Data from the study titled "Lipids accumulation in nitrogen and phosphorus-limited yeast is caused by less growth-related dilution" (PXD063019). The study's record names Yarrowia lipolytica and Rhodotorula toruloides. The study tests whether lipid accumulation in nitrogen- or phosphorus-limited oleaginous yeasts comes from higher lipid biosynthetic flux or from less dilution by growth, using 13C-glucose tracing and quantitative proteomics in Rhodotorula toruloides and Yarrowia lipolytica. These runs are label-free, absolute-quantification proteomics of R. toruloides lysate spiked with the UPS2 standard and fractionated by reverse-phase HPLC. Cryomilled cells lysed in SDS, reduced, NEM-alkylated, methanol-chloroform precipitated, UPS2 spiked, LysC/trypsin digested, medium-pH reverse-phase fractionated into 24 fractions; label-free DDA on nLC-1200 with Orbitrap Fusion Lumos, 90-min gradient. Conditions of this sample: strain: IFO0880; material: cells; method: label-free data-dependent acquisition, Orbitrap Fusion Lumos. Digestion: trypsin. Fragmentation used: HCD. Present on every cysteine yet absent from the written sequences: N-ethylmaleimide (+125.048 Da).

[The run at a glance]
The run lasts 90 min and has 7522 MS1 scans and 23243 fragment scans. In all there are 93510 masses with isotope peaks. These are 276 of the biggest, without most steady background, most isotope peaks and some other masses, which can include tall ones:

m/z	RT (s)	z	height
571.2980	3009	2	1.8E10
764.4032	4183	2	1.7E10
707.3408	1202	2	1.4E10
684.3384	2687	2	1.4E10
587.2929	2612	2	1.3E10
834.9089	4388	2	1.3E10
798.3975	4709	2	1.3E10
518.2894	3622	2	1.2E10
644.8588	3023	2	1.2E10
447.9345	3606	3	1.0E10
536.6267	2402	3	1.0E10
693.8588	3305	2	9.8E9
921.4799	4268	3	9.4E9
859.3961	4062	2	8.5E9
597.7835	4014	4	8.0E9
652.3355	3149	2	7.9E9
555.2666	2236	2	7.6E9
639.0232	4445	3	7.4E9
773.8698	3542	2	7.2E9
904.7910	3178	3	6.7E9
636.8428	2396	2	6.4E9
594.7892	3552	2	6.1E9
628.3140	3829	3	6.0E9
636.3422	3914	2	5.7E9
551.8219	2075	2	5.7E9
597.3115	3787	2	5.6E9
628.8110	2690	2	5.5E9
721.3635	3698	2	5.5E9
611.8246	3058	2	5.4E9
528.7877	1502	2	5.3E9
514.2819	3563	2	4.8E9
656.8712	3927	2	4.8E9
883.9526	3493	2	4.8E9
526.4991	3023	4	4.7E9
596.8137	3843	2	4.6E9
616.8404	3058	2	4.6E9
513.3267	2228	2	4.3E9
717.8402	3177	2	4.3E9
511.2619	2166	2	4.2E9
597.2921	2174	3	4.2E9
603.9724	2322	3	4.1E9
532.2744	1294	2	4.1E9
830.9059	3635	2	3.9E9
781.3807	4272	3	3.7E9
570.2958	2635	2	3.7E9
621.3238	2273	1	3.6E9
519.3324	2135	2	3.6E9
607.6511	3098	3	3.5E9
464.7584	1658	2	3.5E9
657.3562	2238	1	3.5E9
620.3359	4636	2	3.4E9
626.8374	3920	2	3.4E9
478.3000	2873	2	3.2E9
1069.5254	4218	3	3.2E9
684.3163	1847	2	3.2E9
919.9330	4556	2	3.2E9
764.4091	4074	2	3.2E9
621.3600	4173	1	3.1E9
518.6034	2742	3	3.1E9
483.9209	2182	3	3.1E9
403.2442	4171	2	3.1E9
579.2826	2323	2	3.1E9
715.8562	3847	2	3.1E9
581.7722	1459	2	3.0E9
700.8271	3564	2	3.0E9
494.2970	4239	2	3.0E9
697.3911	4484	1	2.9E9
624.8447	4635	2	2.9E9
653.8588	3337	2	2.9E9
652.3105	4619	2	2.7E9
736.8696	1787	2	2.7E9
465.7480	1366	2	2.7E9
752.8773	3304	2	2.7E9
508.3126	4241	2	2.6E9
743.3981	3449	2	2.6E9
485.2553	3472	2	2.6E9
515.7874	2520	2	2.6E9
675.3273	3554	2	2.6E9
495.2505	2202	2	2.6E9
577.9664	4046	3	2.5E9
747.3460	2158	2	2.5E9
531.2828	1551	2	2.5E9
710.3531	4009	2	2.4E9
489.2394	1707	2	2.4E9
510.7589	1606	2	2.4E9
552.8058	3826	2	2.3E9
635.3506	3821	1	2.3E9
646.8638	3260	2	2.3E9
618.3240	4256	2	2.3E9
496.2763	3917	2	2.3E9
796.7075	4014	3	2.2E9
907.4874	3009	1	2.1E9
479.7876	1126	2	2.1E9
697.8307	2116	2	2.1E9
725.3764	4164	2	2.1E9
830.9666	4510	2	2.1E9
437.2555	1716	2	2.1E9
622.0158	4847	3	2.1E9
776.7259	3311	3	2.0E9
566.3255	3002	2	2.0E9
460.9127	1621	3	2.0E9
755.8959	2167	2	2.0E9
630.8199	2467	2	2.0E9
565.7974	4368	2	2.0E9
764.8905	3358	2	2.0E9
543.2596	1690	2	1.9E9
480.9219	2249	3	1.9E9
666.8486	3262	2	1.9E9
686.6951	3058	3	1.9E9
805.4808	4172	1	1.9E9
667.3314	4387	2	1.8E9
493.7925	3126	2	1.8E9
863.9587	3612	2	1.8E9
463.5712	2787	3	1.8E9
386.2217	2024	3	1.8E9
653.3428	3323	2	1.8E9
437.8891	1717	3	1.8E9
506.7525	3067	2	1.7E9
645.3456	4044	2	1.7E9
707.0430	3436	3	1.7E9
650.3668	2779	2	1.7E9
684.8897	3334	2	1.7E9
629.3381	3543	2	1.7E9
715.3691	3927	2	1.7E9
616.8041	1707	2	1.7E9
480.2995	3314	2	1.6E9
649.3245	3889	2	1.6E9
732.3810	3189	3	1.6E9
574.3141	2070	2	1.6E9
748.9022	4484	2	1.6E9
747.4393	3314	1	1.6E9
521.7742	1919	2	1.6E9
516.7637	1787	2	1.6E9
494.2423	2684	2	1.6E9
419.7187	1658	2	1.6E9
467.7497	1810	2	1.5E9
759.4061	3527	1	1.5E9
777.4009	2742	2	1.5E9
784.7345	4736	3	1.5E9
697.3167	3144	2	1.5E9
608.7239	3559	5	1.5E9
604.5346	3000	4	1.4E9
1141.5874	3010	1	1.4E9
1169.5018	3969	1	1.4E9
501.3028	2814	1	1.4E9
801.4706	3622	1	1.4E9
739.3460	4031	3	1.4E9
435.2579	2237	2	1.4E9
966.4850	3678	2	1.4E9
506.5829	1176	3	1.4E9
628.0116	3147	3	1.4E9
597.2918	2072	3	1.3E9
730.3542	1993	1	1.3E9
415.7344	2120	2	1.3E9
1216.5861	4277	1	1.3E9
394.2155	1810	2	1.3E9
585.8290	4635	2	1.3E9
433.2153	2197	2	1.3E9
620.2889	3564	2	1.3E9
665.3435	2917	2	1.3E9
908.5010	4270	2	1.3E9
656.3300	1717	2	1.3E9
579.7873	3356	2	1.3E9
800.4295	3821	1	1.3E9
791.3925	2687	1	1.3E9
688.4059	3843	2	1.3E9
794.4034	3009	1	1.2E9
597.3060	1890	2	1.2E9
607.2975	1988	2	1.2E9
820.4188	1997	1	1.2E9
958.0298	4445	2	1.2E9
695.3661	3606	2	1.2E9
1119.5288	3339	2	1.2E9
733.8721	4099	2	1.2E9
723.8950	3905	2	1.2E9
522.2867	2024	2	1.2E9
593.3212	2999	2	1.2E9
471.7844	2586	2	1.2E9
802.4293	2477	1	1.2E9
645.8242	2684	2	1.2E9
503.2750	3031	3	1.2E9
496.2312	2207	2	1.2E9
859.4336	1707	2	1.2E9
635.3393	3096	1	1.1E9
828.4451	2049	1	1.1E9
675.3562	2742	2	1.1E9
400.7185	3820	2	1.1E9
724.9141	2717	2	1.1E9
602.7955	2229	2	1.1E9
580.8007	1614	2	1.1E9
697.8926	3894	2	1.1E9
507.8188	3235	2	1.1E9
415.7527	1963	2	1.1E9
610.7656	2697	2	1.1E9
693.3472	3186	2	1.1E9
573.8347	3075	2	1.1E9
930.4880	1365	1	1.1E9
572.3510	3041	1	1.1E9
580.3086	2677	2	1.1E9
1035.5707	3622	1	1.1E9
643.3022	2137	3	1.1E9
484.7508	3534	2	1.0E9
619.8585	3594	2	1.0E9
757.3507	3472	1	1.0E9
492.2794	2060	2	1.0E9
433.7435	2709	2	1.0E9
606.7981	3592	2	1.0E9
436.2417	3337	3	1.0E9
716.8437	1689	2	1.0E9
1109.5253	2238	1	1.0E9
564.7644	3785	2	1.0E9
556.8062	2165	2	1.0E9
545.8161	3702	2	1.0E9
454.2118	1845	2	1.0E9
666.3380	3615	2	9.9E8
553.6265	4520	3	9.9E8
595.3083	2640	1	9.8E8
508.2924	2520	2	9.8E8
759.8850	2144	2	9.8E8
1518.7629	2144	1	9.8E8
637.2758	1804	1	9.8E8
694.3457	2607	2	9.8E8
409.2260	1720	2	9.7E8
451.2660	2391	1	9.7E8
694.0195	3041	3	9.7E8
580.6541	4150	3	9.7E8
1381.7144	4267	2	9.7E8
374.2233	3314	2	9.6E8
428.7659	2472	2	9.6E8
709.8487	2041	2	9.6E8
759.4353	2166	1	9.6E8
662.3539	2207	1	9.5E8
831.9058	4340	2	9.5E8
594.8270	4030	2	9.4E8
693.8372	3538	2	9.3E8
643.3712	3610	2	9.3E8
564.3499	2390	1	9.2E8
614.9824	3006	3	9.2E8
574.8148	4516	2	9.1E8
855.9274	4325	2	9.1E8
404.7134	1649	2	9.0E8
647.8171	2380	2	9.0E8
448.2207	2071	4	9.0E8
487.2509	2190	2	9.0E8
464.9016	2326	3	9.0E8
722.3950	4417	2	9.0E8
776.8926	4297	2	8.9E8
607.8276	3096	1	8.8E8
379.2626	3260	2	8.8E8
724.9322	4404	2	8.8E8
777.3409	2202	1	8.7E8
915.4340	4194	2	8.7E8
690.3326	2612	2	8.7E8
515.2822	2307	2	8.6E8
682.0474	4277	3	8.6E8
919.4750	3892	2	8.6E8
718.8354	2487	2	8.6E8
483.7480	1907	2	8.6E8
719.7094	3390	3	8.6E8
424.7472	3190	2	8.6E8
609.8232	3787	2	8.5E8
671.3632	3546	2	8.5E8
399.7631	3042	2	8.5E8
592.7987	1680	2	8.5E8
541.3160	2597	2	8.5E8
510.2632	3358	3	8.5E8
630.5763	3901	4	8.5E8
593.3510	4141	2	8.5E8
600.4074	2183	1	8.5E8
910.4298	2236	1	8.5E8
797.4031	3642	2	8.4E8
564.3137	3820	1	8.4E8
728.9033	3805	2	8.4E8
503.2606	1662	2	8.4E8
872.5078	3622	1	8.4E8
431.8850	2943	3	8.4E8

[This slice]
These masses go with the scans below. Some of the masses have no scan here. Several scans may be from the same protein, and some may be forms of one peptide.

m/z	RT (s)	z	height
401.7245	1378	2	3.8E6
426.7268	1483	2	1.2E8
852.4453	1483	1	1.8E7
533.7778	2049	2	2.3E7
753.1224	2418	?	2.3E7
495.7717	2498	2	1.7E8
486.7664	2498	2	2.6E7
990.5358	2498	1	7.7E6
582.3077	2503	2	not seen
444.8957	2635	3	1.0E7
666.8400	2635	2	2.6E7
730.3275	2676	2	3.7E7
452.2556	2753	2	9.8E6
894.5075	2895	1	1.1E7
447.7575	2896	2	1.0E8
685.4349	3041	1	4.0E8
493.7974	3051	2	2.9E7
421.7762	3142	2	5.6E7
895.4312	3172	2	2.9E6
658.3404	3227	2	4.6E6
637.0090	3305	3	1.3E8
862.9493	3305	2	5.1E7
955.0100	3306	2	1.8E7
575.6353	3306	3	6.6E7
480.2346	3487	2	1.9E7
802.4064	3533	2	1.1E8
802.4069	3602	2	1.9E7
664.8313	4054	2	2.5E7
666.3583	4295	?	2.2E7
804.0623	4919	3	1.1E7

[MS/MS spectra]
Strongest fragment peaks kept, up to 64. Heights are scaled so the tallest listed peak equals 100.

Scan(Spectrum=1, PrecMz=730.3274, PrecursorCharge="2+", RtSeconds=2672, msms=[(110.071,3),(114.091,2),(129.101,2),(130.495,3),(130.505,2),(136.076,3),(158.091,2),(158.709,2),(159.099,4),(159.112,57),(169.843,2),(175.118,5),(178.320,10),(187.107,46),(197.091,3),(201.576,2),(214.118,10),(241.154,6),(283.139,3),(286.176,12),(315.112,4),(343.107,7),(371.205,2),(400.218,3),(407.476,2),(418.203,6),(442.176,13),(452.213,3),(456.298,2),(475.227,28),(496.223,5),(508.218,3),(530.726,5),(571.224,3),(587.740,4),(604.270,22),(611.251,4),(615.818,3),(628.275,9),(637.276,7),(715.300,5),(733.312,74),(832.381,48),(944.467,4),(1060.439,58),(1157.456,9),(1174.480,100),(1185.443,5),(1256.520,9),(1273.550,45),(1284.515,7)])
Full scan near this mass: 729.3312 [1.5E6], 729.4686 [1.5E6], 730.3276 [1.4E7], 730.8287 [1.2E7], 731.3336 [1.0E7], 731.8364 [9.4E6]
Sequence: SVVNCVEEGGGER (prob. 99%)
From: Mitochondrial Rho GTPase 1 (Rt10032_c13g5181, A0A511KNR1)
Peak labels: 1174.480 (y10) | 733.312 (y7) | 1060.439 (y9) | 159.112 (a2) | 832.381 (y8) | 187.107 (b2) | 1273.550 (y11) | 475.227 (y5) | 604.270 (y6) | 442.176 (internal-VNC) | 286.176 (b3) | 214.118 (internal-VN) | 1256.520 (y11-NH3) | 1157.456 (y10-NH3) | 628.275 (b5) | 343.107 (internal-NC) | 637.276 (y11(2+)) | 418.203 (y4) | 715.300 (y7-H2O) | 530.726 (y9(2+)) | 175.118 (y1) | 315.112 (internal-NC-CO) | 587.740 (y10(2+)) | 611.251 (b5-NH3) | 400.218 (b4) | 158.091 (y1-NH3)

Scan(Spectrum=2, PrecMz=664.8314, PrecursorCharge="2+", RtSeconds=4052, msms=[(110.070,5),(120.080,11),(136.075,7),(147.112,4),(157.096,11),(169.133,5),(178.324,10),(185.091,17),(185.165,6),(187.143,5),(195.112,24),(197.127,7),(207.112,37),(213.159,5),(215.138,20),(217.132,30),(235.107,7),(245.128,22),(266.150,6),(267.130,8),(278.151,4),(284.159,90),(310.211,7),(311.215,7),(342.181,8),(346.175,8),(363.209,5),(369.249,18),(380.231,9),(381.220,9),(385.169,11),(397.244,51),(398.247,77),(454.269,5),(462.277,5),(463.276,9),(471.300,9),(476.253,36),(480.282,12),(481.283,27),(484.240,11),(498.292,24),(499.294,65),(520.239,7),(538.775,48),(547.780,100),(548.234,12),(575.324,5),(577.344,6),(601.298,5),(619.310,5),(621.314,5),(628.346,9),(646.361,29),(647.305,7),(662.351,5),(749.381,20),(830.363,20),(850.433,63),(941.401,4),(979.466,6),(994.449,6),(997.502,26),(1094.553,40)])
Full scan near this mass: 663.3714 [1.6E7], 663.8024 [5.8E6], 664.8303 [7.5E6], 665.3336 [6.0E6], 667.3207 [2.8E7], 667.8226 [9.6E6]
Sequence: SFPFTSSVPTMK (prob. 99%)
From: Mitochondrial Rho GTPase 1 (Rt10032_c13g5181, A0A511KNR1)
Peak labels: 547.780 (y10(2+)) | 284.159 (internal-SVP) | 850.433 (y8) | 538.775 (y10-H2O(2+)) | 1094.553 (y10) | 207.112 (a2) | 476.253 (y4) | 997.502 (y9) | 749.381 (y7) | 120.080 (imm F) | 346.175 (internal-PFT) | 520.239 (internal-PFTSS) | 235.107 (b2) | 266.150 (internal-SVP-H2O) | 621.314 (y11(2+)) | 575.324 (y5) | 662.351 (y6) | 619.310 (internal-PFTSSV) | 147.112 (y1) | 278.151 (y2)

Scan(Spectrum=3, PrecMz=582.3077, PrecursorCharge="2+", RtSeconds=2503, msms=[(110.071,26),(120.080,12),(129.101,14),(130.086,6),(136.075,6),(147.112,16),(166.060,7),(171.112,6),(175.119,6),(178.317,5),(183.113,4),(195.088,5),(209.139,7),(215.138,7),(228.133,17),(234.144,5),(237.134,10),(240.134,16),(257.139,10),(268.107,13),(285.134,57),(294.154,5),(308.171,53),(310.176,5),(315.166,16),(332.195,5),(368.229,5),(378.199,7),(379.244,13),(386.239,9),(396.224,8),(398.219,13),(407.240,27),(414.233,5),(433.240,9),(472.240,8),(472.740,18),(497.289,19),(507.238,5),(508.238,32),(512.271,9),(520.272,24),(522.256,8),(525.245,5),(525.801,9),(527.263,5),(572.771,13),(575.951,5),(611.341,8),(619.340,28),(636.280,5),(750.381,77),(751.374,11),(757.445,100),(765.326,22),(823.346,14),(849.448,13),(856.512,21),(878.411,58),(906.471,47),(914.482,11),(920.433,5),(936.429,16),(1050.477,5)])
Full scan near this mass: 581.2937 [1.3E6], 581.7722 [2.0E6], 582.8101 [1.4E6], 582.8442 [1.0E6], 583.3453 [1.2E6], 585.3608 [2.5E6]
Sequence: GSLGVMVSTQGK (prob. 99%)
From: precorrin-2 dehydrogenase (RHTO0S_18e01948g, A0A061BGL0)
Peak labels: 750.381 (y7) | 906.471 (y9) | 619.340 (y6) | 520.272 (y5) | 147.112 (y1) | 315.166 (b4) | 240.134 (b3-H2O) | 129.101 (y1-H2O) | 849.448 (y8) | 386.239 (a5) | 433.240 (y4) | 396.224 (b5-H2O) | 130.086 (y1-NH3) | 332.195 (y3) | 414.233 (b5) | 527.263 (b6-H2O) | 310.176 (y6(2+))

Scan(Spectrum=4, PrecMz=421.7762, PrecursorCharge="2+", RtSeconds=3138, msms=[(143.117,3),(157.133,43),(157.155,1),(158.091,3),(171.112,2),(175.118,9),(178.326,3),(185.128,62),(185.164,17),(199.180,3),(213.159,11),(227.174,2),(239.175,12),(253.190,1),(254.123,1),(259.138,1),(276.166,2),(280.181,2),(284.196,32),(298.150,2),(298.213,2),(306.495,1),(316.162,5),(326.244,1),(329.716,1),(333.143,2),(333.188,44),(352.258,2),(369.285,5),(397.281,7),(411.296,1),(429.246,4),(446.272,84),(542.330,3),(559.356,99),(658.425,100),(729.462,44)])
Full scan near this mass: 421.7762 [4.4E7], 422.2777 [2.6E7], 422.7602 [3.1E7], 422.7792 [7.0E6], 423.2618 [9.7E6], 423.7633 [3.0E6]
Sequence: LAVLIGTR (prob. 99%)
From: Phosphotransferase (FGENESH: predicted gene_2.69, A0A0K3C5R0)
Peak labels: 658.425 (y6) | 559.356 (y5) | 446.272 (y4) | 185.128 (b2) | 333.188 (y3) | 729.462 (y7) | 157.133 (a2) | 284.196 (b3) | 185.164 (internal-VL-CO) | 213.159 (internal-VL) | 175.118 (y1) | 397.281 (b4) | 316.162 (y3-NH3) | 369.285 (a4) | 429.246 (y4-NH3) | 542.330 (y5-NH3) | 143.117 (internal-AV-CO) | 199.180 (internal-LI-CO) | 158.091 (y1-NH3) | 276.166 (y2) | 171.112 (internal-AV) | 280.181 (y5(2+)) | 227.174 (internal-LI) | 329.716 (y6(2+)) | 326.244 (internal-VLI) | 259.138 (y2-NH3)

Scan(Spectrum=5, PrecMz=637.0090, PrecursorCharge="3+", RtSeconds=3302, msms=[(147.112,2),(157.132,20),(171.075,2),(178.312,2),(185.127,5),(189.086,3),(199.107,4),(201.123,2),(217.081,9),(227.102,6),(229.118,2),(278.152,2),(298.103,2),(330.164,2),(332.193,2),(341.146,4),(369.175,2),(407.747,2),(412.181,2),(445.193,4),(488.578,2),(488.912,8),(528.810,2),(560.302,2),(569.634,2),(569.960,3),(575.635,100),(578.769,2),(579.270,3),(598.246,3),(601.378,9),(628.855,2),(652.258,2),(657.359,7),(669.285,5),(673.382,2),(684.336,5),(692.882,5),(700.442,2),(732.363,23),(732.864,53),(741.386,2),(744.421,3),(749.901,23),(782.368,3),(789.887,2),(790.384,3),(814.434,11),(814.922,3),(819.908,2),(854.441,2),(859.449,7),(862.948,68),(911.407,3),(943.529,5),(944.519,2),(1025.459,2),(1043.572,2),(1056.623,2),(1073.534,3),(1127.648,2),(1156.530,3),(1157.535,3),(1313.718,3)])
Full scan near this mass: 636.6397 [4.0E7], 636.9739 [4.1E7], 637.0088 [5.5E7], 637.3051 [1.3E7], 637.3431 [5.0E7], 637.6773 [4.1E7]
Sequence: AIPENAGEAIENVGQLRK (prob. 99%)
From: precorrin-2 dehydrogenase (RHTO0S_18e01948g, A0A061BGL0)
Peak labels: 575.635 (y16(3+)) | 862.948 (y16(2+)) | 749.901 (y14(2+)) | 157.132 (a2) | 814.434 (y15(2+)) | 601.378 (y5) | 657.359 (y12(2+)) | 943.529 (y8) | 692.882 (y13(2+)) | 185.127 (b2) | 341.146 (internal-PEN) | 579.270 (b6-NH3) | 782.368 (b8) | 1313.718 (y12) | 598.246 (internal-PENAGE) | 1127.648 (y10) | 528.810 (y9(2+)) | 854.441 (y16-NH3(2+)) | 700.442 (y6) | 628.855 (y11(2+)) | 412.181 (internal-PENA) | 407.747 (y7(2+)) | 741.386 (y14-NH3(2+)) | 147.112 (y1) | 1056.623 (y9)

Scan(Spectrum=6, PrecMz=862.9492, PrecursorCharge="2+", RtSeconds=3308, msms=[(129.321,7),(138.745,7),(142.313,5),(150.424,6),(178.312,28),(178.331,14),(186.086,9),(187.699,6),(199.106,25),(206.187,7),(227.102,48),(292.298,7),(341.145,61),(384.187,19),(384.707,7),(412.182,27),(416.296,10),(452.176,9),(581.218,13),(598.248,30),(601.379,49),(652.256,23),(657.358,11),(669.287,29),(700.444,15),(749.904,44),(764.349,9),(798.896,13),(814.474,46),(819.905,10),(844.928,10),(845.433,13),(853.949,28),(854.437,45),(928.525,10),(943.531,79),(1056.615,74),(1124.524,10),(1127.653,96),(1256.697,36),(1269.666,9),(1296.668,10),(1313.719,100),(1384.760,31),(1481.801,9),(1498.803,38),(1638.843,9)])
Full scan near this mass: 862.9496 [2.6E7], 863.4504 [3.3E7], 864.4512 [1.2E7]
Against scan 5, this peptide measures about 184.12 Da lighter. The two peak together, so the shorter may have broken off the longer in the ion source. Recurring here: scan 5's y5, y6, y8, y9, y10, y12, y12(2+) and y14(2+). Shifted by that mass: that scan's b8 to 598.248 (b6 here).
Sequence: PENAGEAIENVGQLRK (prob. 99%)
From: precorrin-2 dehydrogenase (RHTO0S_18e01948g, A0A061BGL0)
Peak labels: 1313.719 (y12) | 1127.653 (y10) | 943.531 (y8) | 1056.615 (y9) | 341.145 (b3) | 601.379 (y5) | 227.102 (b2) | 854.437 (precursor-NH3(2+)) | 749.904 (y14(2+)) | 1498.803 (y14) | 1256.697 (y11) | 1384.760 (y13) | 598.248 (b6) | 669.287 (b7) | 853.949 (precursor-H2O(2+)) | 412.182 (b4) | 199.106 (a2) | 652.256 (b7-NH3) | 384.187 (a4) | 700.444 (y6) | 581.218 (b6-NH3) | 657.358 (y12(2+)) | 1124.524 (b11) | 416.296 (y3) | 764.349 (b8-H2O) | 186.086 (internal-NA) | 452.176 (b5-NH3)

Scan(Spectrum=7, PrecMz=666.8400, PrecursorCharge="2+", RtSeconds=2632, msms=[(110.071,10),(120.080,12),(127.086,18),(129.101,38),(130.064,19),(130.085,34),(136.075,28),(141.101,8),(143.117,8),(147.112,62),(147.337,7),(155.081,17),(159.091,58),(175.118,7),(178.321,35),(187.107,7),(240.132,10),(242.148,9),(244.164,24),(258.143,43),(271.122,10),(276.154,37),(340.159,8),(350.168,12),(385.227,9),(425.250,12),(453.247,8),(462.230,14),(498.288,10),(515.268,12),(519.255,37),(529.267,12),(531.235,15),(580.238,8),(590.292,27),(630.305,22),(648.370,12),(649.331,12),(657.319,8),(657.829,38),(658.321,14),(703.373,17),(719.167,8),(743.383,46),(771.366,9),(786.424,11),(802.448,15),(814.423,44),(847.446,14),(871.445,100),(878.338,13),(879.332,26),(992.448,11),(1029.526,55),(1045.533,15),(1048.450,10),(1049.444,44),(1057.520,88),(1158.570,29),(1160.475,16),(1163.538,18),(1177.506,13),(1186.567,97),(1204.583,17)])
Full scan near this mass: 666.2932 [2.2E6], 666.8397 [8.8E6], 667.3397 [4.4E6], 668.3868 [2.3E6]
Sequence: MRNEVLAGWEK (prob. 99%)
From: precorrin-2 dehydrogenase (RHTO0S_18e01948g, A0A061BGL0)
Peak labels: 871.445 (b8) | 1186.567 (b10) | 1057.520 (b9) | 147.112 (y1) | 159.091 (imm W) | 1029.526 (a9) | 743.383 (b6) | 814.423 (b7) | 258.143 (y2-H2O) | 657.829 (precursor-H2O(2+)) | 129.101 (y1-H2O) | 519.255 (y4) | 276.154 (y2) | 130.085 (y1-NH3) | 1158.570 (a10) | 590.292 (y5) | 630.305 (b5) | 703.373 (y6) | 531.235 (b4) | 802.448 (y7) | 1045.533 (y9) | 658.321 (precursor-NH3(2+)) | 462.230 (y3) | 529.267 (b9(2+)) | 786.424 (a7) | 271.122 (b2-NH3) | 242.148 (internal-LAG)

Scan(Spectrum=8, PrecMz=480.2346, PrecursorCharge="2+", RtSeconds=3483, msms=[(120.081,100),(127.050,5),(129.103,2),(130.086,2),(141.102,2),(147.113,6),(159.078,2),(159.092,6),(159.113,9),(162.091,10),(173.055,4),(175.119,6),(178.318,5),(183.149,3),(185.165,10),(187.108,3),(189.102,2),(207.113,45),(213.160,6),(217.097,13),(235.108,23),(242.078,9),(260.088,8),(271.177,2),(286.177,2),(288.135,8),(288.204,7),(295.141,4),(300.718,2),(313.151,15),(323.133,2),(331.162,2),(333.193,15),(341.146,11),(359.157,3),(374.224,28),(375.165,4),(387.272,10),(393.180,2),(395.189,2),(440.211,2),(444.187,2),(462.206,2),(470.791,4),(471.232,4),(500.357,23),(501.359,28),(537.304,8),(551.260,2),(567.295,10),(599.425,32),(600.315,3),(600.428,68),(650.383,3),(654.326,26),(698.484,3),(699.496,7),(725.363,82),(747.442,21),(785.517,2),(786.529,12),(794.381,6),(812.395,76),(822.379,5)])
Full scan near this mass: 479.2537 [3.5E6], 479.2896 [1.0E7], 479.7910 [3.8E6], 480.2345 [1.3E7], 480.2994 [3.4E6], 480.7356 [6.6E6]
Sequence: FSASSFWK (prob. 99%)
From: Very long-chain fatty acid transport protein (FGENESH: predicted gene_11.200, A0A0K3CLN1)
Peak labels: 120.081 (imm F) | 725.363 (y6) | 812.395 (y7) | 207.113 (a2) | 654.326 (y5) | 235.108 (b2) | 333.193 (y2) | 217.097 (b2-H2O) | 567.295 (y4) | 288.135 (b3-H2O) | 159.092 (imm W) | 794.381 (y7-H2O) | 147.113 (y1) | 471.232 (precursor-H2O(2+)) | 375.165 (b4-H2O) | 130.086 (y1-NH3) | 393.180 (b4) | 129.103 (y1-H2O) | 159.078 (internal-SA)
Another precursor seems to contribute: GDSVVLVLR, charge 2, m/z 479.29; its peaks: 173.055 (b2) | 175.119 (y1) | 260.088 (b3) | 288.204 (y2) | 359.157 (b4) | 387.272 (y3) | 500.357 (y4) | 599.425 (y5)

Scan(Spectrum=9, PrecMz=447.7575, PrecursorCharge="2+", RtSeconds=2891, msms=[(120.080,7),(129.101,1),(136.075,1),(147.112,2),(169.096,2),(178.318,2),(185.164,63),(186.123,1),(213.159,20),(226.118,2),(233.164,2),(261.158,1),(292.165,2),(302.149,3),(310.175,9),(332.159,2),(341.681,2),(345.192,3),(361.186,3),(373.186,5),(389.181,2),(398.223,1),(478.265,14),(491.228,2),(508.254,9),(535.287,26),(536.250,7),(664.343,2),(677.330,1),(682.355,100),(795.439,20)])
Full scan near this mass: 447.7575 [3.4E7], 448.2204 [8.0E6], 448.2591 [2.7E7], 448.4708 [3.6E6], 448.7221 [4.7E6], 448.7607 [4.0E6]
Sequence: VLFGPAYK (prob. 90%); alternatively VIFGPAYK (prob. 5%)
Mass alone cannot separate the I and L versions.
From: orotate phosphoribosyltransferase (FGENESH: predicted gene_13.243, A0A0K3CPC3)
Peak labels for the first candidate: 682.355 (y6) | 185.164 (a2) | 535.287 (y5) | 795.439 (y7) | 213.159 (b2) | 478.265 (y4) | 310.175 (y2) | 120.080 (imm F) | 373.186 (internal-FGPA) | 302.149 (internal-FGP) | 233.164 (internal-LF-CO) | 147.112 (y1) | 226.118 (internal-GPA) | 389.181 (internal-GPAY) | 332.159 (internal-PAY) | 169.096 (internal-PA) | 292.165 (y2-H2O) | 341.681 (y6(2+)) | 129.101 (y1-H2O) | 261.158 (internal-LF) | 136.075 (imm Y) | 398.223 (y7(2+))

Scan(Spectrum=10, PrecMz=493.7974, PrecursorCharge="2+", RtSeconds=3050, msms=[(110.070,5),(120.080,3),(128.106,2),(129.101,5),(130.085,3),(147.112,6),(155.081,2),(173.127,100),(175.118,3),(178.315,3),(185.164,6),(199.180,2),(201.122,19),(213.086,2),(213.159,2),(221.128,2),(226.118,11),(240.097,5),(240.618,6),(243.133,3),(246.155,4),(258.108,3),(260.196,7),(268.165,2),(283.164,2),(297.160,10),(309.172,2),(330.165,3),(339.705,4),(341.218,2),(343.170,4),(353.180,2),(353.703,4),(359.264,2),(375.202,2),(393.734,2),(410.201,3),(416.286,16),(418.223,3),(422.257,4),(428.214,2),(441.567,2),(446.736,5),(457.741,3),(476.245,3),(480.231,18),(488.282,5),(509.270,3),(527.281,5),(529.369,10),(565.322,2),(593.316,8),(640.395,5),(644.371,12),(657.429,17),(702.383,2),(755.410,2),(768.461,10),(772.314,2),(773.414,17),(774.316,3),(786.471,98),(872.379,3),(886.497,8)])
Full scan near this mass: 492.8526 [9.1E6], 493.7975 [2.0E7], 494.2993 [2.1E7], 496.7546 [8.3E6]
Sequence: SIEQLGVIK (prob. 99%)
From: CNH domain-containing protein (AAT19DRAFT_16176, A0A2T0A5Y1)
Peak labels: 173.127 (a2) | 786.471 (y7) | 201.122 (b2) | 657.429 (y6) | 416.286 (y4) | 529.369 (y5) | 768.461 (y7-H2O) | 260.196 (y2) | 147.112 (y1) | 185.164 (internal-VI-CO) | 640.395 (y6-NH3) | 240.097 (internal-EQ-H2O) | 129.101 (y1-H2O) | 243.133 (internal-IE) | 130.085 (y1-NH3) | 330.165 (b3) | 258.108 (internal-EQ) | 359.264 (y3) | 428.214 (internal-EQLG) | 213.159 (internal-VI) | 393.734 (y7(2+))

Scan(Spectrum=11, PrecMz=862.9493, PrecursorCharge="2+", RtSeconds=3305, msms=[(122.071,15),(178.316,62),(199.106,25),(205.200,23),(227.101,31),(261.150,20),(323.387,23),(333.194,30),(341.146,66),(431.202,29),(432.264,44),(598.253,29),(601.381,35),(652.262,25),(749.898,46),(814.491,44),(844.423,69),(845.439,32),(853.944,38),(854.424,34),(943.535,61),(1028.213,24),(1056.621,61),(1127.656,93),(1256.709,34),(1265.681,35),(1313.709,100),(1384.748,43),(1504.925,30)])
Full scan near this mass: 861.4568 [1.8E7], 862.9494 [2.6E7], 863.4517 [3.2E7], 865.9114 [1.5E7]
Same precursor as scan 6 and at about the same time. The peaks in common include that scan's y5, y8, y9, y10, y11, y12, y13 and y14(2+).
Sequence: PENAGEAIENVGQLRK (prob. 99%)
From: precorrin-2 dehydrogenase (RHTO0S_18e01948g, A0A061BGL0)
Peak labels: 1313.709 (y12) | 1127.656 (y10) | 341.146 (b3) | 943.535 (y8) | 1056.621 (y9) | 749.898 (y14(2+)) | 814.491 (y7) | 1384.748 (y13) | 853.944 (precursor-H2O(2+)) | 601.381 (y5) | 1256.709 (y11) | 854.424 (precursor-NH3(2+)) | 227.101 (b2) | 598.253 (b6) | 199.106 (a2) | 652.262 (b7-NH3)

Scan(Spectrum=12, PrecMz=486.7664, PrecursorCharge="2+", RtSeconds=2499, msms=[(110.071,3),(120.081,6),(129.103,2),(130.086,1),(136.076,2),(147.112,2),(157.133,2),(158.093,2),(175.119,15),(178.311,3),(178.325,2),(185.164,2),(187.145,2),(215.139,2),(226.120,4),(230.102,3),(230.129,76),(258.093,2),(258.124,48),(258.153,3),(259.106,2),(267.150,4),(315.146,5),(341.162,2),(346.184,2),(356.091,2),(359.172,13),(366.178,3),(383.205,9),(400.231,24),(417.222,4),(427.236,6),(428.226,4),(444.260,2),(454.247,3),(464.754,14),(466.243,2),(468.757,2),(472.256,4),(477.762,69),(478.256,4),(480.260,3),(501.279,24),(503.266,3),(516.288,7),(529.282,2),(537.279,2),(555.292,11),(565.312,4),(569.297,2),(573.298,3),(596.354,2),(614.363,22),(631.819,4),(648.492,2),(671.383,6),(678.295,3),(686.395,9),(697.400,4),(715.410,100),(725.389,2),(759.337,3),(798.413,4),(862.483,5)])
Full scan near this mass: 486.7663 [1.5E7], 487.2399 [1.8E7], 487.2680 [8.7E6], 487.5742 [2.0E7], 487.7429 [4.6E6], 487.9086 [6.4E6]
Sequence: no reliable match

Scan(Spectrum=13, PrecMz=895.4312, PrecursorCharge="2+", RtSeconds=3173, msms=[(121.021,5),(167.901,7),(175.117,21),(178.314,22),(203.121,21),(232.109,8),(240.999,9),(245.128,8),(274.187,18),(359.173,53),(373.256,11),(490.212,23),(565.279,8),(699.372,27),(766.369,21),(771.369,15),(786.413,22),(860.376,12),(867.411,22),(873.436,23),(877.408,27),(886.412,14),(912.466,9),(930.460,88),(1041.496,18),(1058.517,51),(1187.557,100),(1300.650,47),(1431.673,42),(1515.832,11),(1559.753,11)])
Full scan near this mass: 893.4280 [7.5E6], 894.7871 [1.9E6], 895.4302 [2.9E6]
Sequence: MVQMLEQGSSPNDVVR (prob. 99%)
From: FGENESH: predicted gene_11.292 protein (FGENESH: predicted gene_11.292, A0A0K3CN93)
Peak labels: 1187.557 (y11) | 930.460 (y9) | 359.173 (b3) | 1058.517 (y10) | 1300.650 (y12) | 1431.673 (y13) | 699.372 (y6) | 873.436 (y8) | 490.212 (b4) | 786.413 (y7) | 175.117 (y1) | 203.121 (a2) | 1041.496 (y10-NH3) | 274.187 (y2) | 771.369 (y14-H2O(2+)) | 886.412 (precursor-H2O(2+)) | 1559.753 (y14) | 373.256 (y3) | 912.466 (y9-H2O)

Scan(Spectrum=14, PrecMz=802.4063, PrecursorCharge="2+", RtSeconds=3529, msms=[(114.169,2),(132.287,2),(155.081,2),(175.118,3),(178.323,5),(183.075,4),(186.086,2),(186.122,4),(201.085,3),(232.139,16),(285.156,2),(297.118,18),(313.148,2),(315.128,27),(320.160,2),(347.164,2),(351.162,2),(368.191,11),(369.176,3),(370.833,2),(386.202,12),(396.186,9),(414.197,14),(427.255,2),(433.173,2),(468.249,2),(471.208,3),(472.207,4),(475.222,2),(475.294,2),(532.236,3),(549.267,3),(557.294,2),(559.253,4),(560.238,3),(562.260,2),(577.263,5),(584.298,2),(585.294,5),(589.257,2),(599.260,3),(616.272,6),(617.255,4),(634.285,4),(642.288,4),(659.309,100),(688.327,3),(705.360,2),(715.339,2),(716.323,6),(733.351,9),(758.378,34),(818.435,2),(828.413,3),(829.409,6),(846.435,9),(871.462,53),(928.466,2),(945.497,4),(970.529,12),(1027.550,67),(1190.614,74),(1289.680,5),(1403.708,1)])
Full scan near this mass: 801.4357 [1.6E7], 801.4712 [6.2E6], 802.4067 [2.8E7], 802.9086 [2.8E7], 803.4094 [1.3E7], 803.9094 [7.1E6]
Sequence: EANVYGVLVPSQDGR (prob. 99%)
From: Very long-chain fatty acid transport protein (FGENESH: predicted gene_11.200, A0A0K3CLN1)
Peak labels: 659.309 (y6) | 1190.614 (y11) | 1027.550 (y10) | 871.462 (y8) | 758.378 (y7) | 315.128 (b3) | 297.118 (b3-H2O) | 232.139 (y2) | 414.197 (b4) | 386.202 (a4) | 970.529 (y9) | 396.186 (b4-H2O) | 846.435 (b8) | 733.351 (b7) | 829.409 (b8-NH3) | 716.323 (b7-NH3) | 616.272 (b6-H2O) | 1289.680 (y12) | 577.263 (b5) | 183.075 (b2-H2O) | 642.288 (y6-NH3) | 617.255 (b6-NH3) | 559.253 (b5-H2O) | 945.497 (b9) | 634.285 (b6) | 549.267 (a5) | 175.118 (y1) | 560.238 (b5-NH3) | 201.085 (b2) | 828.413 (b8-H2O) | 320.160 (internal-VYG) | 313.148 (internal-PSQ) | 347.164 (y3) | 186.086 (internal-AN) | 285.156 (internal-ANV) | 475.222 (y4) | 562.260 (y5) | 818.435 (a8) | 715.339 (b7-H2O) | 928.466 (b9-NH3) | 1403.708 (y13)

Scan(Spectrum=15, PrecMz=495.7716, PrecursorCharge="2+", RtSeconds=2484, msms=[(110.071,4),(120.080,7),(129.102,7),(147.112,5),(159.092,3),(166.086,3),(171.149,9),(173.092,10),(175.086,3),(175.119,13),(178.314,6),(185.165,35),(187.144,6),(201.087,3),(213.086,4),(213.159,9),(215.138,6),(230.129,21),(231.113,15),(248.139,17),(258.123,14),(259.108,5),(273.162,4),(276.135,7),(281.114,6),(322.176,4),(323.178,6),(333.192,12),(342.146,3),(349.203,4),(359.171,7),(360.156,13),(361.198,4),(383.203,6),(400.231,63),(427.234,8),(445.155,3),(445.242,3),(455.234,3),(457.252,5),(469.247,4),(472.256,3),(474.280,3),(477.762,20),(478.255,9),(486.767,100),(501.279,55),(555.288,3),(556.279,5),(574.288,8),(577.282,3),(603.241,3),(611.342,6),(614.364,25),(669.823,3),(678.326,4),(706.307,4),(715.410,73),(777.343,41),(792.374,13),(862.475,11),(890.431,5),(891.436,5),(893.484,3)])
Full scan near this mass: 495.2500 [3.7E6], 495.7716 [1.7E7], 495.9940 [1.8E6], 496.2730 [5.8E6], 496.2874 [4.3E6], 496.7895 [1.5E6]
Sequence: QFTLTPQR (prob. 98%)
From: Phosphotransferase (FGENESH: predicted gene_2.69, A0A0K3C5R0)
Peak labels: 486.767 (precursor-H2O(2+)) | 715.410 (y6) | 400.231 (y3) | 501.279 (y4) | 614.364 (y5) | 248.139 (a2) | 258.123 (b2-H2O) | 360.156 (b3-NH3) | 175.119 (y1) | 862.475 (y7) | 574.288 (b5-NH3) | 120.080 (imm F) | 276.135 (b2) | 359.171 (b3-H2O) | 215.138 (internal-TL) | 187.144 (internal-TL-CO) | 383.203 (y3-NH3) | 259.108 (b2-NH3) | 349.203 (y6-H2O(2+)) | 472.256 (b4-H2O)

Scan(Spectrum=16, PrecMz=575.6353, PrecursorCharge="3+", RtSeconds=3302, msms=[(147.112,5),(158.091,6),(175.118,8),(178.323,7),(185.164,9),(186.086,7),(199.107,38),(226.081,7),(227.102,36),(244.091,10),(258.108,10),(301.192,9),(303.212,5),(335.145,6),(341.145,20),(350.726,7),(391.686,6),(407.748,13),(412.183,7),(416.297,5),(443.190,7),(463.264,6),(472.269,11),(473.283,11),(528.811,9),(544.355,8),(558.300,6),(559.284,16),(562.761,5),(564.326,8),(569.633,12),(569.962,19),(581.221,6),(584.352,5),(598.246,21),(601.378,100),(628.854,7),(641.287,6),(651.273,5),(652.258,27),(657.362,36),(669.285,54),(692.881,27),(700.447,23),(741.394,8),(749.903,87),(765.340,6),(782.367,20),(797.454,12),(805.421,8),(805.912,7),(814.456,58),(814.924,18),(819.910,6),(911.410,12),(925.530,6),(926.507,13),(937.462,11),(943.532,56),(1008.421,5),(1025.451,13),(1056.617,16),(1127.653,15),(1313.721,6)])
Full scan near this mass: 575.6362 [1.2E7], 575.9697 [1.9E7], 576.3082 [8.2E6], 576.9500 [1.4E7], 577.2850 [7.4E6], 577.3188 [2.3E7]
Same neutral mass as scan 11, at another charge and at about the same time. The peaks in common include scan 11's b3, b6, y5, y8, y9, y10, y12 and y14(2+).
Sequence: PENAGEAIENVGQLRK (prob. 99%)
From: precorrin-2 dehydrogenase (RHTO0S_18e01948g, A0A061BGL0)
Peak labels: 601.378 (y5) | 749.903 (y14(2+)) | 943.532 (y8) | 669.285 (b7) | 199.107 (a2) | 227.102 (b2) | 657.362 (y12(2+)) | 652.258 (b7-NH3) | 692.881 (y13(2+)) | 700.447 (y6) | 598.246 (b6) | 782.367 (b8) | 341.145 (b3) | 569.962 (precursor-NH3(3+)) | 1056.617 (y9) | 1127.653 (y10) | 1025.451 (b10) | 926.507 (y8-NH3) | 407.748 (y7(2+)) | 569.633 (precursor-H2O(3+)) | 911.410 (b9) | 472.269 (y8(2+)) | 244.091 (internal-EN) | 258.108 (internal-AGE) | 301.192 (y5(2+)) | 528.811 (y9(2+)) | 544.355 (y4) | 741.394 (y14-NH3(2+)) | 805.421 (y15-H2O(2+)) | 564.326 (y10(2+)) | 226.081 (internal-EN-H2O) | 412.183 (b4) | 186.086 (internal-NA) | 350.726 (y6(2+)) | 628.854 (y11(2+)) | 805.912 (y15-NH3(2+)) | 581.221 (b6-NH3) | 765.340 (b8-NH3) | 1313.721 (y12) | 463.264 (y8-H2O(2+)) | 158.091 (internal-NA-CO) | 641.287 (a7) | 651.273 (b7-H2O) | 584.352 (y5-NH3) | 147.112 (y1) | 1008.421 (b10-NH3) | 303.212 (y2) | 416.297 (y3)

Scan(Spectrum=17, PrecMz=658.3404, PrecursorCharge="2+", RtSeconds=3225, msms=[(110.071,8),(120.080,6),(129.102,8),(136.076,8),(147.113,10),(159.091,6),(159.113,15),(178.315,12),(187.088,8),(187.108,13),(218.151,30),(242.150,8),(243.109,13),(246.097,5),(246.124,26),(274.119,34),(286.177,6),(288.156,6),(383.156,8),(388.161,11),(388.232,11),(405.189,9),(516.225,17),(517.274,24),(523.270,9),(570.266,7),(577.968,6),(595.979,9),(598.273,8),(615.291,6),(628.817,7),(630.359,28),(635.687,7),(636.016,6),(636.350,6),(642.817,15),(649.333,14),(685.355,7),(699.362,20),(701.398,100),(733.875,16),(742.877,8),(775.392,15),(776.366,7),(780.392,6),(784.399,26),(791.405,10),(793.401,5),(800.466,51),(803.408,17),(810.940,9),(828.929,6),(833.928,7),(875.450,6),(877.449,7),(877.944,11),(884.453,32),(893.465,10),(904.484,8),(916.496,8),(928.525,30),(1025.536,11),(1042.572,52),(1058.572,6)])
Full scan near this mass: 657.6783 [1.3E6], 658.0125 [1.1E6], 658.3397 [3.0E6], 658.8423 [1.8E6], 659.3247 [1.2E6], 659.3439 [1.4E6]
Sequence: SWNQVALEVNR (prob. 99%)
From: Very long-chain fatty acid transport protein (FGENESH: predicted gene_11.200, A0A0K3CLN1)
Peak labels: 701.398 (y6) | 1042.572 (y9) | 800.466 (y7) | 274.119 (b2) | 928.525 (y8) | 630.359 (y5) | 246.124 (a2) | 517.274 (y4) | 516.225 (b4) | 649.333 (precursor-H2O(2+)) | 243.109 (internal-NQ) | 388.161 (b3) | 1025.536 (y9-NH3) | 388.232 (y3) | 615.291 (b5) | 159.091 (imm W)

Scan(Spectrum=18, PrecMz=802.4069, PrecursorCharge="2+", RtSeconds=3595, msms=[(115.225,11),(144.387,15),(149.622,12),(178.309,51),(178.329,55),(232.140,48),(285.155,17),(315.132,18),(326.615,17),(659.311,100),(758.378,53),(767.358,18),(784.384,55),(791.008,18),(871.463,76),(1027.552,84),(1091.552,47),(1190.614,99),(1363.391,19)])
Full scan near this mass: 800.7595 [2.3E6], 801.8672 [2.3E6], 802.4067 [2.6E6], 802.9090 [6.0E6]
Same precursor as scan 14. Shared peaks include that scan's b3, y2, y6, y7, y8, y10 and y11.
Sequence: EANVYGVLVPSQDGR (prob. 99%)
From: Very long-chain fatty acid transport protein (FGENESH: predicted gene_11.200, A0A0K3CLN1)
Peak labels: 659.311 (y6) | 1190.614 (y11) | 1027.552 (y10) | 871.463 (y8) | 758.378 (y7) | 232.140 (y2) | 315.132 (b3) | 285.155 (internal-ANV)

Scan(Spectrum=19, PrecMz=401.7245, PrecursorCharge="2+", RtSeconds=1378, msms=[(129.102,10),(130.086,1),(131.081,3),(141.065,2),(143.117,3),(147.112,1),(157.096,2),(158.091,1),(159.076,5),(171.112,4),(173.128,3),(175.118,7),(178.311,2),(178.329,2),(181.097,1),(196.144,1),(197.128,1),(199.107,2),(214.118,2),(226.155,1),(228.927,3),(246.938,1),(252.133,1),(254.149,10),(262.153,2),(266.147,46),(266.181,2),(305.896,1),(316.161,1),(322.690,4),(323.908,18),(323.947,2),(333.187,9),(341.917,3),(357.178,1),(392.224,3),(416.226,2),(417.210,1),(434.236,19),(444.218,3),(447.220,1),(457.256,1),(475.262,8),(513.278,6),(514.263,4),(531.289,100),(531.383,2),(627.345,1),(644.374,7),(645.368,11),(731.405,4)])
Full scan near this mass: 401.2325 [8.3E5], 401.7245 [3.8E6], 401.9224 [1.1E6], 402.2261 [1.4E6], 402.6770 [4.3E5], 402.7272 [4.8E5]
Sequence: ASLPTASR (prob. 99%)
From: Nucleolar complex-associated protein 3 (FGENESH: predicted gene_1.709, A0A0K3C7P2)
Peak labels: 531.289 (y5) | 266.147 (y5(2+)) | 434.236 (y4) | 254.149 (b3-H2O) | 333.187 (y3) | 644.374 (y6) | 175.118 (y1) | 513.278 (y5-H2O) | 159.076 (b2) | 322.690 (y6(2+)) | 514.263 (y5-NH3) | 171.112 (internal-PT-CO) | 731.405 (y7) | 131.081 (a2) | 199.107 (internal-PT) | 141.065 (b2-H2O) | 262.153 (y2) | 416.226 (y4-H2O) | 627.345 (y6-NH3) | 316.161 (y3-NH3) | 181.097 (internal-PT-H2O) | 417.210 (y4-NH3) | 357.178 (internal-PTAS) | 158.091 (y1-NH3)

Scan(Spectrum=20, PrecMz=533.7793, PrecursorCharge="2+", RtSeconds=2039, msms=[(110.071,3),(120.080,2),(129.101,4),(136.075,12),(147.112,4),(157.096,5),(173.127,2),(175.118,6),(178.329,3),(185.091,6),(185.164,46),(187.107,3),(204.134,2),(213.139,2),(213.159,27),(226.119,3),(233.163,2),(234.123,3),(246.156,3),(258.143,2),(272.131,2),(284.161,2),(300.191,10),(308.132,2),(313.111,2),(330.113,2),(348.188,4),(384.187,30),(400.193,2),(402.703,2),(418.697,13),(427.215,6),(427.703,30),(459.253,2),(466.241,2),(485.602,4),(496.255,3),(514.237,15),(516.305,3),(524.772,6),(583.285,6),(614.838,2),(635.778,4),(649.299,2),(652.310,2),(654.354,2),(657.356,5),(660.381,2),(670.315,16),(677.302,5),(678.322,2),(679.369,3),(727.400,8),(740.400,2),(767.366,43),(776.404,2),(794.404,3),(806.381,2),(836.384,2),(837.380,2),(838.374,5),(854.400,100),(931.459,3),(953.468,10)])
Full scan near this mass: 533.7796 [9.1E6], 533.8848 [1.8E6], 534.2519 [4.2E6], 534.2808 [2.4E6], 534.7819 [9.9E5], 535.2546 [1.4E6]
Sequence: IVSPSSSSFR (prob. 99%)
From: BY PROTMAP: gi|342320391|gb|EGU12331.1| Utr2p [Rhodotorula glutinis ATCC 204091] (FGENESH: predicted gene_7.492, A0A0K3CM20)
Peak labels: 854.400 (y8) | 185.164 (a2) | 767.366 (y7) | 427.703 (y8(2+)) | 384.187 (y7(2+)) | 213.159 (b2) | 670.315 (y6) | 418.697 (y8-H2O(2+)) | 953.468 (y9) | 300.191 (b3) | 583.285 (y5) | 175.118 (y1) | 524.772 (precursor-H2O(2+)) | 185.091 (internal-SP) | 157.096 (internal-SP-CO) | 187.107 (internal-VS) | 496.255 (y4) | 837.380 (y8-NH3) | 120.080 (imm F) | 836.384 (y8-H2O) | 652.310 (y6-H2O) | 284.161 (internal-VSP)
Another precursor seems to contribute: RDQNYPGAIAIHHPNVAEK, charge 4, m/z 533.28; its peaks: 147.112 (y1) | 400.193 (b3) | 514.237 (b4) | 657.356 (y6) | 677.302 (b5)

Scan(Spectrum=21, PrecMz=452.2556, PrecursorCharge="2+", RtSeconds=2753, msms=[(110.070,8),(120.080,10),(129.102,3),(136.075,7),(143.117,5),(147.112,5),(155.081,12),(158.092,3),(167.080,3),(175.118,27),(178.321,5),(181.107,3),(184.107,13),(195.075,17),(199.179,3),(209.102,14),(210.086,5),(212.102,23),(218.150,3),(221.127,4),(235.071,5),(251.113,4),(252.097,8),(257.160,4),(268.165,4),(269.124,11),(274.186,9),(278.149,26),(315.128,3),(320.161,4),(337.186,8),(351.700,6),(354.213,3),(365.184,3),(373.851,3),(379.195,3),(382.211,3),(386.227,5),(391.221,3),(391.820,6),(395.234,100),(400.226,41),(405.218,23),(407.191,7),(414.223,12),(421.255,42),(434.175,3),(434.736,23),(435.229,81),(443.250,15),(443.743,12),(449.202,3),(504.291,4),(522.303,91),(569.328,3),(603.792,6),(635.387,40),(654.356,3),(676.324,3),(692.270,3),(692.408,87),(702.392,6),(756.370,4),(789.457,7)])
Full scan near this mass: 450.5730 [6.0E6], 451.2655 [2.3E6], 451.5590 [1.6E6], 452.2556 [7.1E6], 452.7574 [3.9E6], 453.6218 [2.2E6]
Sequence: NPGITFVR (prob. 99%)
From: Very long-chain fatty acid transport protein (FGENESH: predicted gene_11.200, A0A0K3CLN1)
Peak labels: 395.234 (y7(2+)) | 522.303 (y4) | 692.408 (y6) | 421.255 (y3) | 635.387 (y5) | 175.118 (y1) | 212.102 (b2) | 195.075 (b2-NH3) | 443.250 (precursor-H2O(2+)) | 184.107 (a2) | 155.081 (internal-PG) | 443.743 (precursor-NH3(2+)) | 269.124 (b3) | 120.080 (imm F) | 274.186 (y2) | 252.097 (b3-NH3) | 789.457 (y7) | 386.227 (y7-H2O(2+)) | 251.113 (b3-H2O) | 268.165 (internal-PGI) | 257.160 (y2-NH3) | 504.291 (y4-H2O) | 354.213 (a4) | 365.184 (b4-NH3) | 158.092 (y1-NH3) | 382.211 (b4)

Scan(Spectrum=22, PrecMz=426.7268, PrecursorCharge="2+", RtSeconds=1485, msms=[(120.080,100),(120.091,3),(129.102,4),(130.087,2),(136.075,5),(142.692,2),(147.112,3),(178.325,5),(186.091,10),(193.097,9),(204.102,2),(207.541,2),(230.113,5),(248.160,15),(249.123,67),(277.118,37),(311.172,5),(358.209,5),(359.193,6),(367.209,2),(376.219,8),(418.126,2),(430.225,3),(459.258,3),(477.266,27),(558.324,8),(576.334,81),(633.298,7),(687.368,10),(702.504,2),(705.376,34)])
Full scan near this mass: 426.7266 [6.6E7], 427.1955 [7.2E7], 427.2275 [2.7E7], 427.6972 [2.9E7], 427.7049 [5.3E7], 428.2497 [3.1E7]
Sequence: FEVTQTK (prob. 99%)
From: Phosphotransferase (FGENESH: predicted gene_2.69, A0A0K3C5R0)
Peak labels: 120.080 (imm F) | 576.334 (y5) | 249.123 (a2) | 277.118 (b2) | 705.376 (y6) | 477.266 (y4) | 248.160 (y2) | 687.368 (y6-H2O) | 558.324 (y5-H2O) | 376.219 (y3) | 359.193 (y3-NH3) | 358.209 (y3-H2O) | 230.113 (internal-TQ) | 129.102 (y1-H2O) | 459.258 (y4-H2O) | 430.225 (internal-VTQT) | 147.112 (y1) | 130.087 (y1-NH3)

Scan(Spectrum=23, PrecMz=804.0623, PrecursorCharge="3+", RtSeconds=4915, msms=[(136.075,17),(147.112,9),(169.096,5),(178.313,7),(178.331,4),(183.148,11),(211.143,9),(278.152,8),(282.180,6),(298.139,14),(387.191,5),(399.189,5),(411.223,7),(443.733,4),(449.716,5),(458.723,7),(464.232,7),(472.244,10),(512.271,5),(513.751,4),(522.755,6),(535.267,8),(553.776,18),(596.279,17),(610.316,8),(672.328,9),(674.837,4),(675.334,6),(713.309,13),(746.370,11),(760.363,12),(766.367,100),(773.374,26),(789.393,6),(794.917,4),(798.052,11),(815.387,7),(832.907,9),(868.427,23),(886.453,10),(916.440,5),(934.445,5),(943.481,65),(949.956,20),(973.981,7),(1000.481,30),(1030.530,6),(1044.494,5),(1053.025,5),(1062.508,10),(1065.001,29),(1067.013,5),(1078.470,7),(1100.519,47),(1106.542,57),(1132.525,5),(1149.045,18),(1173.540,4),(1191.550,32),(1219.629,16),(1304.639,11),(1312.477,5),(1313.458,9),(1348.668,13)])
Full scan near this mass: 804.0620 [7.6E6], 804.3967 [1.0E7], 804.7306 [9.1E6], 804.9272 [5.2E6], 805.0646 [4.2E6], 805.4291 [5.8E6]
Sequence: LPAETYASTQELYGITHAWMK (prob. 99%)
From: BY PROTMAP: gi|647397629|emb|CDR40821.1| RHTO0S05e07624g1_1 [Rhodosporidium toruloides] (FGENESH: predicted gene_12.174, A0A0K3CMF0)
Peak labels: 766.367 (y20(3+)) | 943.481 (y8) | 1106.542 (y9) | 1100.519 (y19(2+)) | 1191.550 (b11) | 1000.481 (y17(2+)) | 1065.001 (y18(2+)) | 773.374 (y6) | 868.427 (y15(2+)) | 949.956 (y16(2+)) | 1149.045 (y20(2+)) | 553.776 (y9(2+)) | 136.075 (imm Y) | 1219.629 (y10) | 298.139 (internal-PAE) | 1348.668 (y11) | 183.148 (a2) | 746.370 (b7) | 1304.639 (b12) | 798.052 (precursor-H2O(3+)) | 886.453 (y7) | 472.244 (y8(2+)) | 1062.508 (b10) | 832.907 (y14(2+)) | 211.143 (b2) | 147.112 (y1) | 672.328 (y5) | 278.152 (y2) | 610.316 (y10(2+)) | 535.267 (y4) | 464.232 (y3) | 973.981 (b18(2+)) | 815.387 (b8-H2O) | 411.223 (b4) | 282.180 (b3) | 675.334 (b6) | 789.393 (y13(2+)) | 169.096 (internal-PA) | 1067.013 (b19(2+)) | 512.271 (b5) | 387.191 (y6(2+)) | 916.440 (b9-H2O) | 934.445 (b9) | 1044.494 (b10-H2O) | 399.189 (internal-PAET) | 1132.525 (b20(2+)) | 443.733 (y7(2+)) | 674.837 (y11(2+)) | 1173.540 (b11-H2O)

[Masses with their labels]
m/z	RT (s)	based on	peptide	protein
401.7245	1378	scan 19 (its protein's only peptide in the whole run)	ASLPTASR	Nucleolar complex-associated protein 3 (A0A0K3C7P2) (rests on one peptide)
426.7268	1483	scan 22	FEVTQTK	Phosphotransferase (A0A0K3C5R0)
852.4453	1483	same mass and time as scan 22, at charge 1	FEVTQTK	Phosphotransferase (A0A0K3C5R0)
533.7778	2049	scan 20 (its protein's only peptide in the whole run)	IVSPSSSSFR	BY PROTMAP: gi|342320391|gb|EGU12331.1| Utr2p [Rhodotorula glutinis ATCC 204091] (A0A0K3CM20) (rests on one peptide)
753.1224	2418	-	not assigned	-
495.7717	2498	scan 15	QFTLTPQR	Phosphotransferase (A0A0K3C5R0)
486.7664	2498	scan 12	not assigned	-
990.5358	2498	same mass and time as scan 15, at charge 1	QFTLTPQR	Phosphotransferase (A0A0K3C5R0)
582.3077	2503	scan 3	GSLGVMVSTQGK	precorrin-2 dehydrogenase (A0A061BGL0)
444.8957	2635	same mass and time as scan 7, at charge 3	MRNEVLAGWEK	precorrin-2 dehydrogenase (A0A061BGL0)
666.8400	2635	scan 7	MRNEVLAGWEK	precorrin-2 dehydrogenase (A0A061BGL0)
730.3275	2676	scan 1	SVVNCVEEGGGER	Mitochondrial Rho GTPase 1 (A0A511KNR1)
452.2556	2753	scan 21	NPGITFVR	Very long-chain fatty acid transport protein (A0A0K3CLN1)
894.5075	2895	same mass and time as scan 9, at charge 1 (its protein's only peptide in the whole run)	VLFGPAYK	orotate phosphoribosyltransferase (A0A0K3CPC3) (rests on one peptide)
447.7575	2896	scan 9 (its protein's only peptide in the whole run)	VLFGPAYK	orotate phosphoribosyltransferase (A0A0K3CPC3) (rests on one peptide)
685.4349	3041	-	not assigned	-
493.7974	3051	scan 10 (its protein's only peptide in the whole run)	SIEQLGVIK	CNH domain-containing protein (A0A2T0A5Y1) (rests on one peptide)
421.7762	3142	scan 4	LAVLIGTR	Phosphotransferase (A0A0K3C5R0)
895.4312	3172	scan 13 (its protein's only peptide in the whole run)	MVQMLEQGSSPNDVVR	FGENESH: predicted gene_11.292 protein (A0A0K3CN93) (rests on one peptide)
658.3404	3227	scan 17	SWNQVALEVNR	Very long-chain fatty acid transport protein (A0A0K3CLN1)
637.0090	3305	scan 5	AIPENAGEAIENVGQLRK	precorrin-2 dehydrogenase (A0A061BGL0)
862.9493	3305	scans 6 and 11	PENAGEAIENVGQLRK	precorrin-2 dehydrogenase (A0A061BGL0)
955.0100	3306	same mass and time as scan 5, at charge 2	AIPENAGEAIENVGQLRK	precorrin-2 dehydrogenase (A0A061BGL0)
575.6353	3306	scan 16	PENAGEAIENVGQLRK	precorrin-2 dehydrogenase (A0A061BGL0)
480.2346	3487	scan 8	FSASSFWK	Very long-chain fatty acid transport protein (A0A0K3CLN1)
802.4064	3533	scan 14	EANVYGVLVPSQDGR	Very long-chain fatty acid transport protein (A0A0K3CLN1)
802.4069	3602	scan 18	EANVYGVLVPSQDGR	Very long-chain fatty acid transport protein (A0A0K3CLN1)
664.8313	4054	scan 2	SFPFTSSVPTMK	Mitochondrial Rho GTPase 1 (A0A511KNR1)
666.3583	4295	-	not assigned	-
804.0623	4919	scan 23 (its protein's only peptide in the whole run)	LPAETYASTQELYGITHAWMK	BY PROTMAP: gi|647397629|emb|CDR40821.1| RHTO0S05e07624g1_1 [Rhodosporidium toruloides] (A0A0K3CMF0) (rests on one peptide)

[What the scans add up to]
- Scans 1 and 2: 2 peptides of Mitochondrial Rho GTPase 1 (Rt10032_c13g5181, A0A511KNR1). These scans cover residues 559-571 and 913-924 of its 1266 residues.
- Scans 3, 5, 6, 7, 11 and 16: 4 peptides of precorrin-2 dehydrogenase (RHTO0S_18e01948g, A0A061BGL0). These scans cover residues 162-173, 188-205 and 245-255 of its 327 residues.
- Scans 4, 15 and 22: 3 peptides of Phosphotransferase (FGENESH: predicted gene_2.69, A0A0K3C5R0). These scans cover residues 70-77, 142-148 and 423-430 of its 525 residues.
- Scans 8, 14, 17, 18 and 21: 4 peptides of Very long-chain fatty acid transport protein (FGENESH: predicted gene_11.200, A0A0K3CLN1). These scans cover residues 81-91, 176-183, 306-313 and 542-556 of its 652 residues.